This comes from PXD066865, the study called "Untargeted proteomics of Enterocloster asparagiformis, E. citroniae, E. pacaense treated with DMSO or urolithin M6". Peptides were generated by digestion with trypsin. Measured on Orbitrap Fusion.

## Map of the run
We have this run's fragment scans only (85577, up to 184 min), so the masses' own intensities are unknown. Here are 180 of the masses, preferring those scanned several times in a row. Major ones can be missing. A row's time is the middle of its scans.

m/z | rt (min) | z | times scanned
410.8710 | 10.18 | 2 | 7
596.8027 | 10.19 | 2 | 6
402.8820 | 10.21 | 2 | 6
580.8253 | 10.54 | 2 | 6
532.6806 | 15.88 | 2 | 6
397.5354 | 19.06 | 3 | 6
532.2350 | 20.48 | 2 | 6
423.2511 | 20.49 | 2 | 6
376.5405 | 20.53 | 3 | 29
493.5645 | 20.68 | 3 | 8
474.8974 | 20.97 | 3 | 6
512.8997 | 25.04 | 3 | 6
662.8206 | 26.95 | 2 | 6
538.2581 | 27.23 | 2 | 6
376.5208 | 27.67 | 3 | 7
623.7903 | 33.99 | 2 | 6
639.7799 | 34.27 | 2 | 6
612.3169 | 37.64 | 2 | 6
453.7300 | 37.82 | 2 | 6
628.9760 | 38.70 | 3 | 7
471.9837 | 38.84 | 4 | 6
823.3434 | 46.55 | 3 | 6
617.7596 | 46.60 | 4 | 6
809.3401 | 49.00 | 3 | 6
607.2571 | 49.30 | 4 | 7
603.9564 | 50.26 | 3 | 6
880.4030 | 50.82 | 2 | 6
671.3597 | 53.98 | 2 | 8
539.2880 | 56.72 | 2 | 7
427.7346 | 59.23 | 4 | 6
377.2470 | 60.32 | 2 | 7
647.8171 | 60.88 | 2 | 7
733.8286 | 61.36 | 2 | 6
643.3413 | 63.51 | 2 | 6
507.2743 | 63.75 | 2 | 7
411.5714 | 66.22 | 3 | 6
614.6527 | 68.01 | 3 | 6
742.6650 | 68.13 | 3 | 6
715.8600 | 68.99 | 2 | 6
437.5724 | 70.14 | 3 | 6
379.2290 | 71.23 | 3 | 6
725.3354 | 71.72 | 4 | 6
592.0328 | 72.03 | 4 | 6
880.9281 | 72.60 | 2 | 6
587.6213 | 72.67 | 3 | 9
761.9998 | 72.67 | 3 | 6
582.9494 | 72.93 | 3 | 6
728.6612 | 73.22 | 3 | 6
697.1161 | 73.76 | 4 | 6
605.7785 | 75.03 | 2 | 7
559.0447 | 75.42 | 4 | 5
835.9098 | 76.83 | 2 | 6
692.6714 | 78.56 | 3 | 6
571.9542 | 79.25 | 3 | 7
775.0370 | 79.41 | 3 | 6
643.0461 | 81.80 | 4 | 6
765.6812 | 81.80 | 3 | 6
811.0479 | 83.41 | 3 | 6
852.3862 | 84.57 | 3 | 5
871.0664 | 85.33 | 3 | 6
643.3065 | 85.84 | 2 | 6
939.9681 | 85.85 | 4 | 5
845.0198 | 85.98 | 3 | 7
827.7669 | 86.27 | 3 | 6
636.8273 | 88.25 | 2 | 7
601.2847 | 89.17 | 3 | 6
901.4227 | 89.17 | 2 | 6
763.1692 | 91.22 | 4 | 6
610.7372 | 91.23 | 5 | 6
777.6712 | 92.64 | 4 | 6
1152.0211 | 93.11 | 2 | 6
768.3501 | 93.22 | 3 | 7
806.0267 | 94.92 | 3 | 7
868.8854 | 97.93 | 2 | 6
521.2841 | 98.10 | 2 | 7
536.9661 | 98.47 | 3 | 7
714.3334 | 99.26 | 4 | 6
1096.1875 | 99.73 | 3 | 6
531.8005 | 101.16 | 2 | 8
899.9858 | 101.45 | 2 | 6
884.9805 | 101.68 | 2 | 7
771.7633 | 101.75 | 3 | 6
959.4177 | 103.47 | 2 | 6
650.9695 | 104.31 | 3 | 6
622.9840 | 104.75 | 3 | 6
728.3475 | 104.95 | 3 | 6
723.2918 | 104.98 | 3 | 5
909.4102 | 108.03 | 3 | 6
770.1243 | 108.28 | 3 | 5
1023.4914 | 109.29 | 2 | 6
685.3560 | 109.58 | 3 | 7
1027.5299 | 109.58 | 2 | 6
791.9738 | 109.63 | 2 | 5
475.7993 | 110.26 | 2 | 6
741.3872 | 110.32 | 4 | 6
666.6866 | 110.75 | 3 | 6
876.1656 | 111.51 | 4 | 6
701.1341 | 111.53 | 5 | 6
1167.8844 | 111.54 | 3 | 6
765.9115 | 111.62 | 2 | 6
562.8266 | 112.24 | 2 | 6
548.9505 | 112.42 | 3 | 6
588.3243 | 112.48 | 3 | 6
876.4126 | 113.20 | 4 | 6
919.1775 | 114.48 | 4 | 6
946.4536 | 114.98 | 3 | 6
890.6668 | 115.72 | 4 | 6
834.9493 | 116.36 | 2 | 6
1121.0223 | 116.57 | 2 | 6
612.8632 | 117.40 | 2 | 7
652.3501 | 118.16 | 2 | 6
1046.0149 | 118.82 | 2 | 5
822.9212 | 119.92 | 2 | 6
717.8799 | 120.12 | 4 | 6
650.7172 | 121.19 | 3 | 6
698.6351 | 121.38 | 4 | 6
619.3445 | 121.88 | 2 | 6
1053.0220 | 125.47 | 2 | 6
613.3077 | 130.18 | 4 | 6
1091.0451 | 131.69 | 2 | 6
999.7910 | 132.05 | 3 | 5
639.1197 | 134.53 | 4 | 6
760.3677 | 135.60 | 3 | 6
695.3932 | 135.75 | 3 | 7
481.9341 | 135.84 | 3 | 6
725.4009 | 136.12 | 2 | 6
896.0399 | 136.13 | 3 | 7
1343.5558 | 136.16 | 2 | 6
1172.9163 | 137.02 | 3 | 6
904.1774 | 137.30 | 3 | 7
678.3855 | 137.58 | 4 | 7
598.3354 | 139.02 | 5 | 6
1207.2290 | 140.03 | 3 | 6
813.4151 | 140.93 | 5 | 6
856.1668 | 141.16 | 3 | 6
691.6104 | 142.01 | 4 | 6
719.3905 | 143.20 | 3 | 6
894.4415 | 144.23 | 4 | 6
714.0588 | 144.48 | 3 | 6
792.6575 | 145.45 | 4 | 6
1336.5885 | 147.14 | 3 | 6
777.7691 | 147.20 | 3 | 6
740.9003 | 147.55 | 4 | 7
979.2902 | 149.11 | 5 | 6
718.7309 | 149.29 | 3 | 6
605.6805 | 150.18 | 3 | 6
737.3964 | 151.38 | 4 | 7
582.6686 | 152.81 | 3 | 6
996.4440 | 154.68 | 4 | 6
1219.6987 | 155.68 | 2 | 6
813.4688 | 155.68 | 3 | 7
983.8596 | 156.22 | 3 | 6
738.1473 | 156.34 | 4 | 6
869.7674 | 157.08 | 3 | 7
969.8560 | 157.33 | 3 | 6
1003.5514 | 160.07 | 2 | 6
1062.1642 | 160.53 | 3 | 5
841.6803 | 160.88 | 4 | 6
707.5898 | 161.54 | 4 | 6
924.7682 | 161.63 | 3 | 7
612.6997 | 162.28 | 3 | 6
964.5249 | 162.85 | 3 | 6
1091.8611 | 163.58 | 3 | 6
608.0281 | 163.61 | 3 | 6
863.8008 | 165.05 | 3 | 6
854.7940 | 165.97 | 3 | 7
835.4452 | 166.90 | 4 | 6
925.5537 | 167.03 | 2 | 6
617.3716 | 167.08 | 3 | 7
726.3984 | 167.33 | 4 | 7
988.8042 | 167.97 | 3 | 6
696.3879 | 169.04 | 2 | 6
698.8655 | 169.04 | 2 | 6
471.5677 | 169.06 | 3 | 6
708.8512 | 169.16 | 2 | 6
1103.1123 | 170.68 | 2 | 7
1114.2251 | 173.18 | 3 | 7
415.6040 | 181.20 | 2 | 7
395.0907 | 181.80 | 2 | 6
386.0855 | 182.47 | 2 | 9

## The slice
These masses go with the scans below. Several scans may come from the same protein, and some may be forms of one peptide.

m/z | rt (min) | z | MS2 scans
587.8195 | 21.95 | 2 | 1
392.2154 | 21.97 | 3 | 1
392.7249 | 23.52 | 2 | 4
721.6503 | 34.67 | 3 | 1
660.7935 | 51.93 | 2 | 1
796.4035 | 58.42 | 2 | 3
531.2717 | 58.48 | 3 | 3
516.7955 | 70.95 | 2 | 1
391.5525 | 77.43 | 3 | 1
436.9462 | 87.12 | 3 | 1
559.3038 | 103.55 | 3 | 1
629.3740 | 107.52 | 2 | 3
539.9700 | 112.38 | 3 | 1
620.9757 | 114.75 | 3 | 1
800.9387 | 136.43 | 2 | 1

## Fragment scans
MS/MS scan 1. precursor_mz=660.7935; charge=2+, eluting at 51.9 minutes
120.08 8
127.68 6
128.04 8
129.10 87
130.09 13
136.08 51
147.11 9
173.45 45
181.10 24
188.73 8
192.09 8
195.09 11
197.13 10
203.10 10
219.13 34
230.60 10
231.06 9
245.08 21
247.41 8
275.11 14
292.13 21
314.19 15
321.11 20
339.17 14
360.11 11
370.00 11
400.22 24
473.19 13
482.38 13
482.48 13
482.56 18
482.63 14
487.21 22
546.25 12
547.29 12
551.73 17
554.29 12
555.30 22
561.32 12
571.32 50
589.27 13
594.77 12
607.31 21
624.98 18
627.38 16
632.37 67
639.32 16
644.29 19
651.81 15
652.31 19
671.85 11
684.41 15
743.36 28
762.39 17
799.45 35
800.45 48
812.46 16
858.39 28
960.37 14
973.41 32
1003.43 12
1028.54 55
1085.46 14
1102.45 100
Marked peaks: 219.13 is y2, 400.22 is b4, 644.29 is b6, 743.36 is b7, 858.39 is b8, 973.41 is b9, 487.21 is b9^2, 1102.45 is b10, 551.73 is b10^2, 360.11 is internal DDE, 473.19 is internal EEDV
Best match: AAKEEDVDDEIS, probability 99%

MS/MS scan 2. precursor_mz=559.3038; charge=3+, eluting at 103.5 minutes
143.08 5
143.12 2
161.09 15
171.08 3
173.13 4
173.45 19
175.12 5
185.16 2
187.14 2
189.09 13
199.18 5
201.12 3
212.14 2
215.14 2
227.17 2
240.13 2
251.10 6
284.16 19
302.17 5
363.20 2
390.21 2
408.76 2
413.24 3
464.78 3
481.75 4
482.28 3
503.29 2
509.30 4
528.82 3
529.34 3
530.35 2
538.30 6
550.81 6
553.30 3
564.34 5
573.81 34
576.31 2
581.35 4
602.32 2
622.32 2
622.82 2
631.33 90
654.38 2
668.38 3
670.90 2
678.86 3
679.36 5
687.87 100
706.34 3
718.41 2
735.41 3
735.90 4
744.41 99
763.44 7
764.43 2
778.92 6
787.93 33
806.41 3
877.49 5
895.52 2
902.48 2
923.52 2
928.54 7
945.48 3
Marked peaks: 175.12 is y1, 363.20 is y3, 576.31 is y5, 806.41 is y7, 481.75 is y8^2, 538.30 is y9^2, 573.81 is y10^2, 631.33 is y11^2, 687.87 is y12^2, 744.41 is y13^2, 787.93 is y14^2, 189.09 is b2, 302.17 is b3, 945.48 is y8-17, 622.32 is y11-18^2, 622.82 is y11-17^2, 678.86 is y12-18^2, 679.36 is y12-17^2, 735.41 is y13-18^2, 735.90 is y13-17^2, 778.92 is y14-18^2, 171.08 is b2-18, 284.16 is b3-18, 161.09 is a2, 553.30 is p-18^3, 173.13 is internal SL-28, 199.18 is internal LL-28, 201.12 is internal SL, 227.17 is internal LL, 413.24 is internal LLDA
Best match: TSLLDAIRETNVTSR, probability 99%

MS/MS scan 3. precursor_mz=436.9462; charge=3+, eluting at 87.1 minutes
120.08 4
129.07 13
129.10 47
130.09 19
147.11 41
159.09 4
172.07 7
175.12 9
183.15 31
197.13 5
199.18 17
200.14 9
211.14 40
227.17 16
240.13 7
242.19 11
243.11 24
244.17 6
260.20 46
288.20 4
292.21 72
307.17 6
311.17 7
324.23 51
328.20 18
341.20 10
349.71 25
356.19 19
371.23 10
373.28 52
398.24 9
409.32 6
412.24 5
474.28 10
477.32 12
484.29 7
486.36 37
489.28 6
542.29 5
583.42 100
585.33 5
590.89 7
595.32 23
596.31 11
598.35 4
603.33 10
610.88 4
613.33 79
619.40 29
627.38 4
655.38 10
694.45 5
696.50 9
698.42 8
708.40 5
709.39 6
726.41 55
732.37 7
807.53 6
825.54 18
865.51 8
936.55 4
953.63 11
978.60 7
Marked peaks: 147.11 is y1, 260.20 is y2, 373.28 is y3, 486.36 is y4, 583.42 is y5, 292.21 is y5^2, 696.50 is y6, 825.54 is y7, 953.63 is y8, 477.32 is y8^2, 590.89 is y10^2, 619.40 is y11^2, 129.07 is b2, 243.11 is b3, 356.19 is b4, 484.29 is b5, 613.33 is b6, 307.17 is b6^2, 726.41 is b7, 412.24 is b8^2, 936.55 is b9, 129.10 is y1-18, 130.09 is y1-17, 242.19 is y2-18, 807.53 is y7-18, 610.88 is y11-17^2, 595.32 is b6-18, 708.40 is b7-18, 709.39 is b7-17, 328.20 is a4, 698.42 is a7, 172.07 is internal GN, 183.15 is internal LP-28, 199.18 is internal II-28, 211.14 is internal LP, 227.17 is internal II, 324.23 is internal LPI, 371.23 is internal IKE
Best match: AGNIKELPIIIK, probability 99%

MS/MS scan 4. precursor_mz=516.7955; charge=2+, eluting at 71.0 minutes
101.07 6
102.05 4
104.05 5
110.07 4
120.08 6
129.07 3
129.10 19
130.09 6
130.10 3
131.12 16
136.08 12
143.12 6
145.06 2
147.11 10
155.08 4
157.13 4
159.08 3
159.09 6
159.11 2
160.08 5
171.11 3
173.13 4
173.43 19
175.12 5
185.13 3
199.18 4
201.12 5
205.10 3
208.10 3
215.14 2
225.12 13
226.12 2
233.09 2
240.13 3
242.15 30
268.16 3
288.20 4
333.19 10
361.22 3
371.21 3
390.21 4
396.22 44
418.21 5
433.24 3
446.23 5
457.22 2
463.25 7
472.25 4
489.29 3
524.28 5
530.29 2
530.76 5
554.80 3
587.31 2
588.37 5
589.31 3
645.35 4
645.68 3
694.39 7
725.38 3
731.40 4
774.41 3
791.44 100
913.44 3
Marked peaks: 175.12 is y1, 361.22 is y3, 524.28 is y4, 694.39 is y6, 791.44 is y7, 242.15 is b2, 396.22 is b4, 774.41 is y7-17, 225.12 is b2-17, 143.12 is internal GL-28, 155.08 is internal PG, 171.11 is internal GL, 268.16 is internal PGL, 463.25 is internal LYVS, 530.29 is internal PGLYV, 101.07 is Imm-Q, 136.08 is Imm-Y
Best match: LQPGLYVSR, probability 95%

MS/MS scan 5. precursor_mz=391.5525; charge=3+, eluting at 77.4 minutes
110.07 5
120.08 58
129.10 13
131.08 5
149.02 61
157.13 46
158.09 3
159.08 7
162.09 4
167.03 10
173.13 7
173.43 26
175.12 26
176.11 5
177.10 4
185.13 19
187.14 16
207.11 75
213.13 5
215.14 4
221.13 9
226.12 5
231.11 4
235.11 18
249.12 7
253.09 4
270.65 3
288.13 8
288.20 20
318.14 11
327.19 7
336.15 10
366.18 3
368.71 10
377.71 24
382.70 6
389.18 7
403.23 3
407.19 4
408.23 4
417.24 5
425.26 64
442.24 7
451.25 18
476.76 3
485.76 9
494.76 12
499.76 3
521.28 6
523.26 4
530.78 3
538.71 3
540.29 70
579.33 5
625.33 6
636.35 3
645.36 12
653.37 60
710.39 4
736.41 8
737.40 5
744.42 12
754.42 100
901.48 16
Marked peaks: 175.12 is y1, 288.20 is y2, 425.26 is y3, 213.13 is y3^2, 540.29 is y4, 270.65 is y4^2, 653.37 is y5, 327.19 is y5^2, 754.42 is y6, 377.71 is y6^2, 901.48 is y7, 451.25 is y7^2, 494.76 is y8^2, 185.13 is b2, 158.09 is y1-17, 408.23 is y3-17, 523.26 is y4-17, 636.35 is y5-17, 736.41 is y6-18, 737.40 is y6-17, 368.71 is y6-18^2, 442.24 is y7-18^2, 485.76 is y8-18^2, 521.28 is y9-18^2, 157.13 is a2, 131.08 is internal AS-28, 159.08 is internal AS, 187.14 is internal TI-28, 207.11 is internal SF-28, 215.14 is internal TI, 221.13 is internal FT-28, 231.11 is internal FT-18, 235.11 is internal SF, 249.12 is internal FT, 253.09 is internal DH, 318.14 is internal SFT-18, 336.15 is internal SFT, 366.18 is internal IDH, 407.19 is internal ASFT, 110.07 is Imm-H, 120.08 is Imm-F
Best match: IASFTIDHIR, probability 99%

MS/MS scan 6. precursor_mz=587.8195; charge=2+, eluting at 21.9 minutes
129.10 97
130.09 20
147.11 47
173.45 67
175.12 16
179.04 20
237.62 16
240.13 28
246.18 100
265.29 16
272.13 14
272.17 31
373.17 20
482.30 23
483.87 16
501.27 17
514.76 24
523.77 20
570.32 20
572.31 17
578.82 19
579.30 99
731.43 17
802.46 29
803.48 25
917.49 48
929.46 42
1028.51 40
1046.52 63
Marked peaks: 147.11 is y1, 246.18 is y2, 731.43 is y6, 802.46 is y7, 917.49 is y8, 1046.52 is y9, 523.77 is y9^2, 373.17 is b3, 572.31 is b5, 929.46 is b8, 1028.51 is b9, 514.76 is b9^2, 129.10 is y1-18, 130.09 is y1-17, 240.13 is b2-18, 578.82 is p-18^2, 579.30 is p-17^2
Best match: KEDAKVEEVK, probability 99%

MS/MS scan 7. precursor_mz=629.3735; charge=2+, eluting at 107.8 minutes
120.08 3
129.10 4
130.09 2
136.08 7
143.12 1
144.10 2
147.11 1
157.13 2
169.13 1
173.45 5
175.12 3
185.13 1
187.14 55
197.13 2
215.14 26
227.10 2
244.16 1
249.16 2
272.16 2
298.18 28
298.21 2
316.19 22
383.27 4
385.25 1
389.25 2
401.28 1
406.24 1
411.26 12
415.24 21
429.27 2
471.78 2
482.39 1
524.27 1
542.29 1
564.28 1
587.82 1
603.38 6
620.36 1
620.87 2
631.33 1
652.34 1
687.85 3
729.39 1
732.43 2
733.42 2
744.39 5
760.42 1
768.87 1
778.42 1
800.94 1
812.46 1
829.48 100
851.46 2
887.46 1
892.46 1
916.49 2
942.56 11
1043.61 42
Marked peaks: 175.12 is y1, 389.25 is y3, 603.38 is y5, 732.43 is y6, 829.48 is y7, 415.24 is y7^2, 942.56 is y8, 471.78 is y8^2, 1043.61 is y9, 215.14 is b2, 316.19 is b3, 429.27 is b4, 812.46 is y7-17, 406.24 is y7-18^2, 197.13 is b2-18, 298.18 is b3-18, 411.26 is b4-18, 187.14 is a2, 401.28 is a4, 620.36 is p-18^2, 227.10 is internal PE, 620.87 is p-18^2 13C
Best match: TITLPETLTIR, probability 99%

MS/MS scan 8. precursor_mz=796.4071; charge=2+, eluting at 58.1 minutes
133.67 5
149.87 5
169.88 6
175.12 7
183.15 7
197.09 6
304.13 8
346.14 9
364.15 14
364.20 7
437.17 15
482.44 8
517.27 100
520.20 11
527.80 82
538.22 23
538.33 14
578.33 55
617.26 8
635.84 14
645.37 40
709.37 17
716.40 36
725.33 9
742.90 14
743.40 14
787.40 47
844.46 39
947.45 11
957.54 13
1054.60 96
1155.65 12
Marked peaks: 175.12 is y1, 517.27 is y5, 645.37 is y6, 716.40 is y7, 844.46 is y8, 957.54 is y9, 1054.60 is y10, 527.80 is y10^2, 1155.65 is y11, 578.33 is y11^2, 635.84 is y12^2, 709.37 is y13^2, 437.17 is b4, 538.22 is b5, 947.45 is b9, 304.13 is b3-18, 520.20 is b5-18, 617.26 is b6-18, 787.40 is p-18^2, 346.14 is internal FDT-18, 364.15 is internal FDT, 538.33 is internal PIQAK
Best match: SSFDTPIQAKPTSGR, probability 99%

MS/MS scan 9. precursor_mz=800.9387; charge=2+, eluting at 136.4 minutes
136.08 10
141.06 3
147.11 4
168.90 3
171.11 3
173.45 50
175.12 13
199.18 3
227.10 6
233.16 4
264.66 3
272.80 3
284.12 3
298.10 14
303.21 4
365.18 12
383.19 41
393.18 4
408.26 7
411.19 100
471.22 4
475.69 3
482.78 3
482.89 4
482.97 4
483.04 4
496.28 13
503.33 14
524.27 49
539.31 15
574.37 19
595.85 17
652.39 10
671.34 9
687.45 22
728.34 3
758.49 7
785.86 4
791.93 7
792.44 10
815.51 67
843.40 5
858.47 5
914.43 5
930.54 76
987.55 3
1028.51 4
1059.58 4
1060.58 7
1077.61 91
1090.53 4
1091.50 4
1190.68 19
Marked peaks: 175.12 is y1, 303.21 is y2, 503.33 is y4, 574.37 is y5, 687.45 is y6, 758.49 is y7, 815.51 is y8, 408.26 is y8^2, 930.54 is y9, 1077.61 is y10, 539.31 is y10^2, 1190.68 is y11, 595.85 is y11^2, 652.39 is y12^2, 298.10 is b3, 411.19 is b4, 524.27 is b5, 671.34 is b6, 843.40 is b8, 914.43 is b9, 1060.58 is y10-17, 393.18 is b4-18, 141.06 is a2, 383.19 is a4, 496.28 is a5, 791.93 is p-18^2, 792.44 is p-18^2 13C
Best match: [-17.0265]-QGELLFDGALASLKR, probability 99%

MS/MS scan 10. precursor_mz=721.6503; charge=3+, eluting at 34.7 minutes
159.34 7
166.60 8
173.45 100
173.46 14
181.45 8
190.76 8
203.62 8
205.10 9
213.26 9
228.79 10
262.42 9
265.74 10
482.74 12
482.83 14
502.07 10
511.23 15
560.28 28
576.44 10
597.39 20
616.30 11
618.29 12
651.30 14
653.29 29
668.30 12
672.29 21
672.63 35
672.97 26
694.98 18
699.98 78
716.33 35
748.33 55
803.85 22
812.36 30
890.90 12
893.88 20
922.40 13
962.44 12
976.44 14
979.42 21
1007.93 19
Marked peaks: 560.28 is y10^2, 748.33 is y14^2, 812.36 is y15^2, 893.88 is y16^2, 922.40 is y17^2, 979.42 is y19^2, 653.29 is y19^3, 1007.93 is y20^2, 672.29 is y20^3, 205.10 is b2, 716.33 is y14-64^2, 803.85 is y15-17^2, 699.98 is p-64^3, 672.63 is y20^3 13C
Best match: FGGGGYQGGM[+15.9949]DKDRDASGNTR via the M+1 peak, probability 90%

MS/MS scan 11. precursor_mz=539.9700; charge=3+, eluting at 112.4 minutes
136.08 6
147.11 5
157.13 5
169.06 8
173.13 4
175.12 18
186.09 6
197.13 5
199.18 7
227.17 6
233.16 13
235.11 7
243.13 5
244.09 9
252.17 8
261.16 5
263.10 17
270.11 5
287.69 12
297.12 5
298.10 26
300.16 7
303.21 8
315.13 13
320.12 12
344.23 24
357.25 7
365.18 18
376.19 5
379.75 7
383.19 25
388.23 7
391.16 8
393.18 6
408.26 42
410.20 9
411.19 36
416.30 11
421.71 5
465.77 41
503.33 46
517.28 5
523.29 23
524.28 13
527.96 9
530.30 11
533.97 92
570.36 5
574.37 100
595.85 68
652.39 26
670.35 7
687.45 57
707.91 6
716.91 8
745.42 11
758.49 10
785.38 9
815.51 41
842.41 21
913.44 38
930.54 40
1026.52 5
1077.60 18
Relative to scan 9, the neutral mass is about 17.03 Da heavier. The peaks in common include scan 9's y6, y7, y8, y8^2, y9, y10, y11^2 and y12^2. Shifted by that mass: that scan's b3 to 315.13.
Marked peaks: 175.12 is y1, 303.21 is y2, 416.30 is y3, 503.33 is y4, 252.17 is y4^2, 574.37 is y5, 287.69 is y5^2, 687.45 is y6, 344.23 is y6^2, 758.49 is y7, 379.75 is y7^2, 815.51 is y8, 408.26 is y8^2, 930.54 is y9, 465.77 is y9^2, 1077.60 is y10, 595.85 is y11^2, 652.39 is y12^2, 716.91 is y13^2, 745.42 is y14^2, 186.09 is b2, 315.13 is b3, 530.30 is y10-18^2, 707.91 is y13-18^2, 169.06 is b2-17, 297.12 is b3-18, 298.10 is b3-17, 410.20 is b4-18, 411.19 is b4-17, 523.29 is b5-18, 524.28 is b5-17, 670.35 is b6-18, 785.38 is b7-18, 842.41 is b8-18, 913.44 is b9-18, 1026.52 is b10-18, 533.97 is p-18^3, 199.18 is internal LL-28, 227.17 is internal LL, 233.16 is internal LF-28, 235.11 is internal FD-28, 243.13 is internal EL, 244.09 is internal DGA, 261.16 is internal LF, 263.10 is internal FD, 300.16 is internal GEL, 320.12 is internal FDG, 376.19 is internal LFD, 391.16 is internal FDGA
Best match: QGELLFDGALASLKR, probability 99%

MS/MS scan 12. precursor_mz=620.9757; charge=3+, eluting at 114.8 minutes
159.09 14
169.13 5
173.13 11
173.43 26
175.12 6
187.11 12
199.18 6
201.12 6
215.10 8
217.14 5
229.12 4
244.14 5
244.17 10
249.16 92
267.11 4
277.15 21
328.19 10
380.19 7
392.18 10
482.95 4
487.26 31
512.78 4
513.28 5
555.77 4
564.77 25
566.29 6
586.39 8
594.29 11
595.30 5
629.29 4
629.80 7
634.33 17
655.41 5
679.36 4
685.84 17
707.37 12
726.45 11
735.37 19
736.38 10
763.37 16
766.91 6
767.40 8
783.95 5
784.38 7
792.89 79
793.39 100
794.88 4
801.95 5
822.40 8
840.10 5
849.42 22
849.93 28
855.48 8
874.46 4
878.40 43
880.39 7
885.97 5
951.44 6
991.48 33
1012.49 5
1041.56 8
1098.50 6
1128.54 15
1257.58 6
Marked peaks: 175.12 is y1, 487.26 is y4, 244.14 is y4^2, 634.33 is y5, 763.37 is y6, 878.40 is y7, 991.48 is y8, 1128.54 is y9, 564.77 is y9^2, 1257.58 is y10, 629.29 is y10^2, 685.84 is y11^2, 735.37 is y12^2, 792.89 is y13^2, 849.42 is y14^2, 277.15 is b2, 392.18 is b3, 555.77 is y9-18^2, 249.16 is a2, 187.11 is internal DV-28, 201.12 is internal LD-28, 215.10 is internal DV, 229.12 is internal LD, 267.11 is internal EH, 328.19 is internal LDV, 380.19 is internal LEH, 793.39 is y13^2 13C, 849.93 is y14^2 13C
Best match: YLDVLEHIDEFPQSR, probability 99%

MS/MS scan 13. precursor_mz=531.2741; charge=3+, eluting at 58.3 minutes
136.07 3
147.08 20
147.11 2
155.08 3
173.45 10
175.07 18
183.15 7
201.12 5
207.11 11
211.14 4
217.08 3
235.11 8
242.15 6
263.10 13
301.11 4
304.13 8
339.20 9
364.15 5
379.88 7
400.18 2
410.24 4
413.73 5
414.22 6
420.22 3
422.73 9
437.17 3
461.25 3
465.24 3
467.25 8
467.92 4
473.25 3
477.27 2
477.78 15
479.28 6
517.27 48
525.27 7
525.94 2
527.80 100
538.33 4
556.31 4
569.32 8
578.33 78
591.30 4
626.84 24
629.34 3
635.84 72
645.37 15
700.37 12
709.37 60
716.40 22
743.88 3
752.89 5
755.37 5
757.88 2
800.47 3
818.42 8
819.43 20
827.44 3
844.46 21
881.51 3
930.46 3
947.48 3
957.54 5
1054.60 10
Same neutral mass as scan 8, at another charge and at about the same time. The peaks in common include that scan's y7, y8, y9, y10, y10^2, y11^2, y12^2 and y13^2.
Marked peaks: 420.22 is y4, 517.27 is y5, 645.37 is y6, 716.40 is y7, 844.46 is y8, 422.73 is y8^2, 957.54 is y9, 479.28 is y9^2, 1054.60 is y10, 527.80 is y10^2, 578.33 is y11^2, 635.84 is y12^2, 709.37 is y13^2, 473.25 is y13^3, 752.89 is y14^2, 175.07 is b2, 437.17 is b4, 827.44 is y8-17, 413.73 is y8-18^2, 414.22 is y8-17^2, 569.32 is y11-18^2, 626.84 is y12-18^2, 700.37 is y13-18^2, 743.88 is y14-18^2, 304.13 is b3-18, 147.08 is a2, 525.27 is p-18^3, 183.15 is internal PI-28, 207.11 is internal SF-28, 211.14 is internal PI, 217.08 is internal DT, 235.11 is internal SF, 242.15 is internal IQ, 263.10 is internal FD, 339.20 is internal PIQ, 364.15 is internal FDT, 410.24 is internal PIQA, 538.33 is internal PIQAK
Best match: SSFDTPIQAKPTSGR, probability 99%

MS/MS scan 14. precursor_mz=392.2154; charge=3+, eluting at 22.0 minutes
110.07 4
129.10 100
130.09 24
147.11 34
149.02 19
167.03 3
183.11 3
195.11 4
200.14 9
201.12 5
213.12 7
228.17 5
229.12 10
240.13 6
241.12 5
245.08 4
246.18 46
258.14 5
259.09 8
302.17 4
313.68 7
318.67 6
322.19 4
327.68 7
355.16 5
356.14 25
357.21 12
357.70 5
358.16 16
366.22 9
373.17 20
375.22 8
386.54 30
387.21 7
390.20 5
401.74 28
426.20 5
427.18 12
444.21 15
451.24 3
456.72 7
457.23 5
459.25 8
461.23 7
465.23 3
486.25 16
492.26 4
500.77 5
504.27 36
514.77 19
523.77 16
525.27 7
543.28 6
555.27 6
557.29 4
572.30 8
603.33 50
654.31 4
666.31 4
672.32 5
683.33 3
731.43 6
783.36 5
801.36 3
The same neutral mass as scan 6, in a different charge state and at about the same time. Shared peaks include that scan's b3, b5, b9^2, y1, y2, y6 and y9^2.
Marked peaks: 147.11 is y1, 246.18 is y2, 375.22 is y3, 504.27 is y4, 603.33 is y5, 302.17 is y5^2, 731.43 is y6, 366.22 is y6^2, 401.74 is y7^2, 459.25 is y8^2, 523.77 is y9^2, 258.14 is b2, 373.17 is b3, 444.21 is b4, 572.30 is b5, 465.23 is b8^2, 514.77 is b9^2, 129.10 is y1-18, 130.09 is y1-17, 228.17 is y2-18, 357.21 is y3-18, 486.25 is y4-18, 357.70 is y6-17^2, 240.13 is b2-18, 241.12 is b2-17, 355.16 is b3-18, 356.14 is b3-17, 426.20 is b4-18, 427.18 is b4-17, 555.27 is b5-17, 327.68 is b6-17^2, 456.72 is b8-17^2, 386.54 is p-17^3, 200.14 is internal AK, 201.12 is internal VE-28, 229.12 is internal VE, 245.08 is internal ED, 259.09 is internal EE, 358.16 is internal VEE, 457.23 is internal VEEV
Best match: KEDAKVEEVK, probability 99%

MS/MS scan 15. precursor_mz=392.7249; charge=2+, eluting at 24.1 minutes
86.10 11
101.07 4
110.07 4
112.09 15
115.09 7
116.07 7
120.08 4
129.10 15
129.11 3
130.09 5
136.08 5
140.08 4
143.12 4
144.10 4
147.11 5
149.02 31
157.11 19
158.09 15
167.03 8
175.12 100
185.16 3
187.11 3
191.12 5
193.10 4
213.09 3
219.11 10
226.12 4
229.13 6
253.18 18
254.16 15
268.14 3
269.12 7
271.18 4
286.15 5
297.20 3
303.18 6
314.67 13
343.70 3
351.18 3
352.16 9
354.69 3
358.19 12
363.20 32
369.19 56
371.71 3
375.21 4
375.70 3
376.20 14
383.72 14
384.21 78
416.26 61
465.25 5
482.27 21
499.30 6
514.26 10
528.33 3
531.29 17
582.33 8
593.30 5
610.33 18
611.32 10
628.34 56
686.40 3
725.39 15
Marked peaks: none made
Best match: no peptide assigned

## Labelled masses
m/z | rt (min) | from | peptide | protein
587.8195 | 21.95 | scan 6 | KEDAKVEEVK | infB
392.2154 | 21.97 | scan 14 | KEDAKVEEVK | infB
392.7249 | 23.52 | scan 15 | no label | -
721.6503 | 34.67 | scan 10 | FGGGGYQGGM[+15.9949]DKDRDASGNTR via the M+1 peak | infB
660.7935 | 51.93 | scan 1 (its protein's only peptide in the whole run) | AAKEEDVDDEIS | Membrane protein (A0ABV2G614) (rests on one peptide)
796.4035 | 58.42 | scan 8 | SSFDTPIQAKPTSGR | infB
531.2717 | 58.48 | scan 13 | SSFDTPIQAKPTSGR | infB
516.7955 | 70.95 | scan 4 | LQPGLYVSR | luxS
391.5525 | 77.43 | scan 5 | IASFTIDHIR | luxS
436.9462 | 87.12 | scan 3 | AGNIKELPIIIK | infB
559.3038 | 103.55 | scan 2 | TSLLDAIRETNVTSR | infB
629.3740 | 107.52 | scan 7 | TITLPETLTIR | infB
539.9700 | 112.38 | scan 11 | QGELLFDGALASLKR | infB
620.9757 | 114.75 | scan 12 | YLDVLEHIDEFPQSR | luxS
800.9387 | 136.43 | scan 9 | [-17.0265]-QGELLFDGALASLKR | infB

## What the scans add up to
- Scans 2, 3, 6, 7, 8, 9, 10, 11, 13 and 14: 7 peptides of Translation initiation factor IF-2 (infB, C0D3R2, [Clostridium] asparagiforme). These scans cover residues 64-84, 99-113, 150-170, 257-271, 536-547 and 686-700 of its 740 residues.
- Scans 4, 5 and 12: 3 peptides of S-ribosylhomocysteine lyase (luxS, C0DB28, [Clostridium] asparagiforme). These scans cover residues 4-22 and 142-156 of its 161 residues.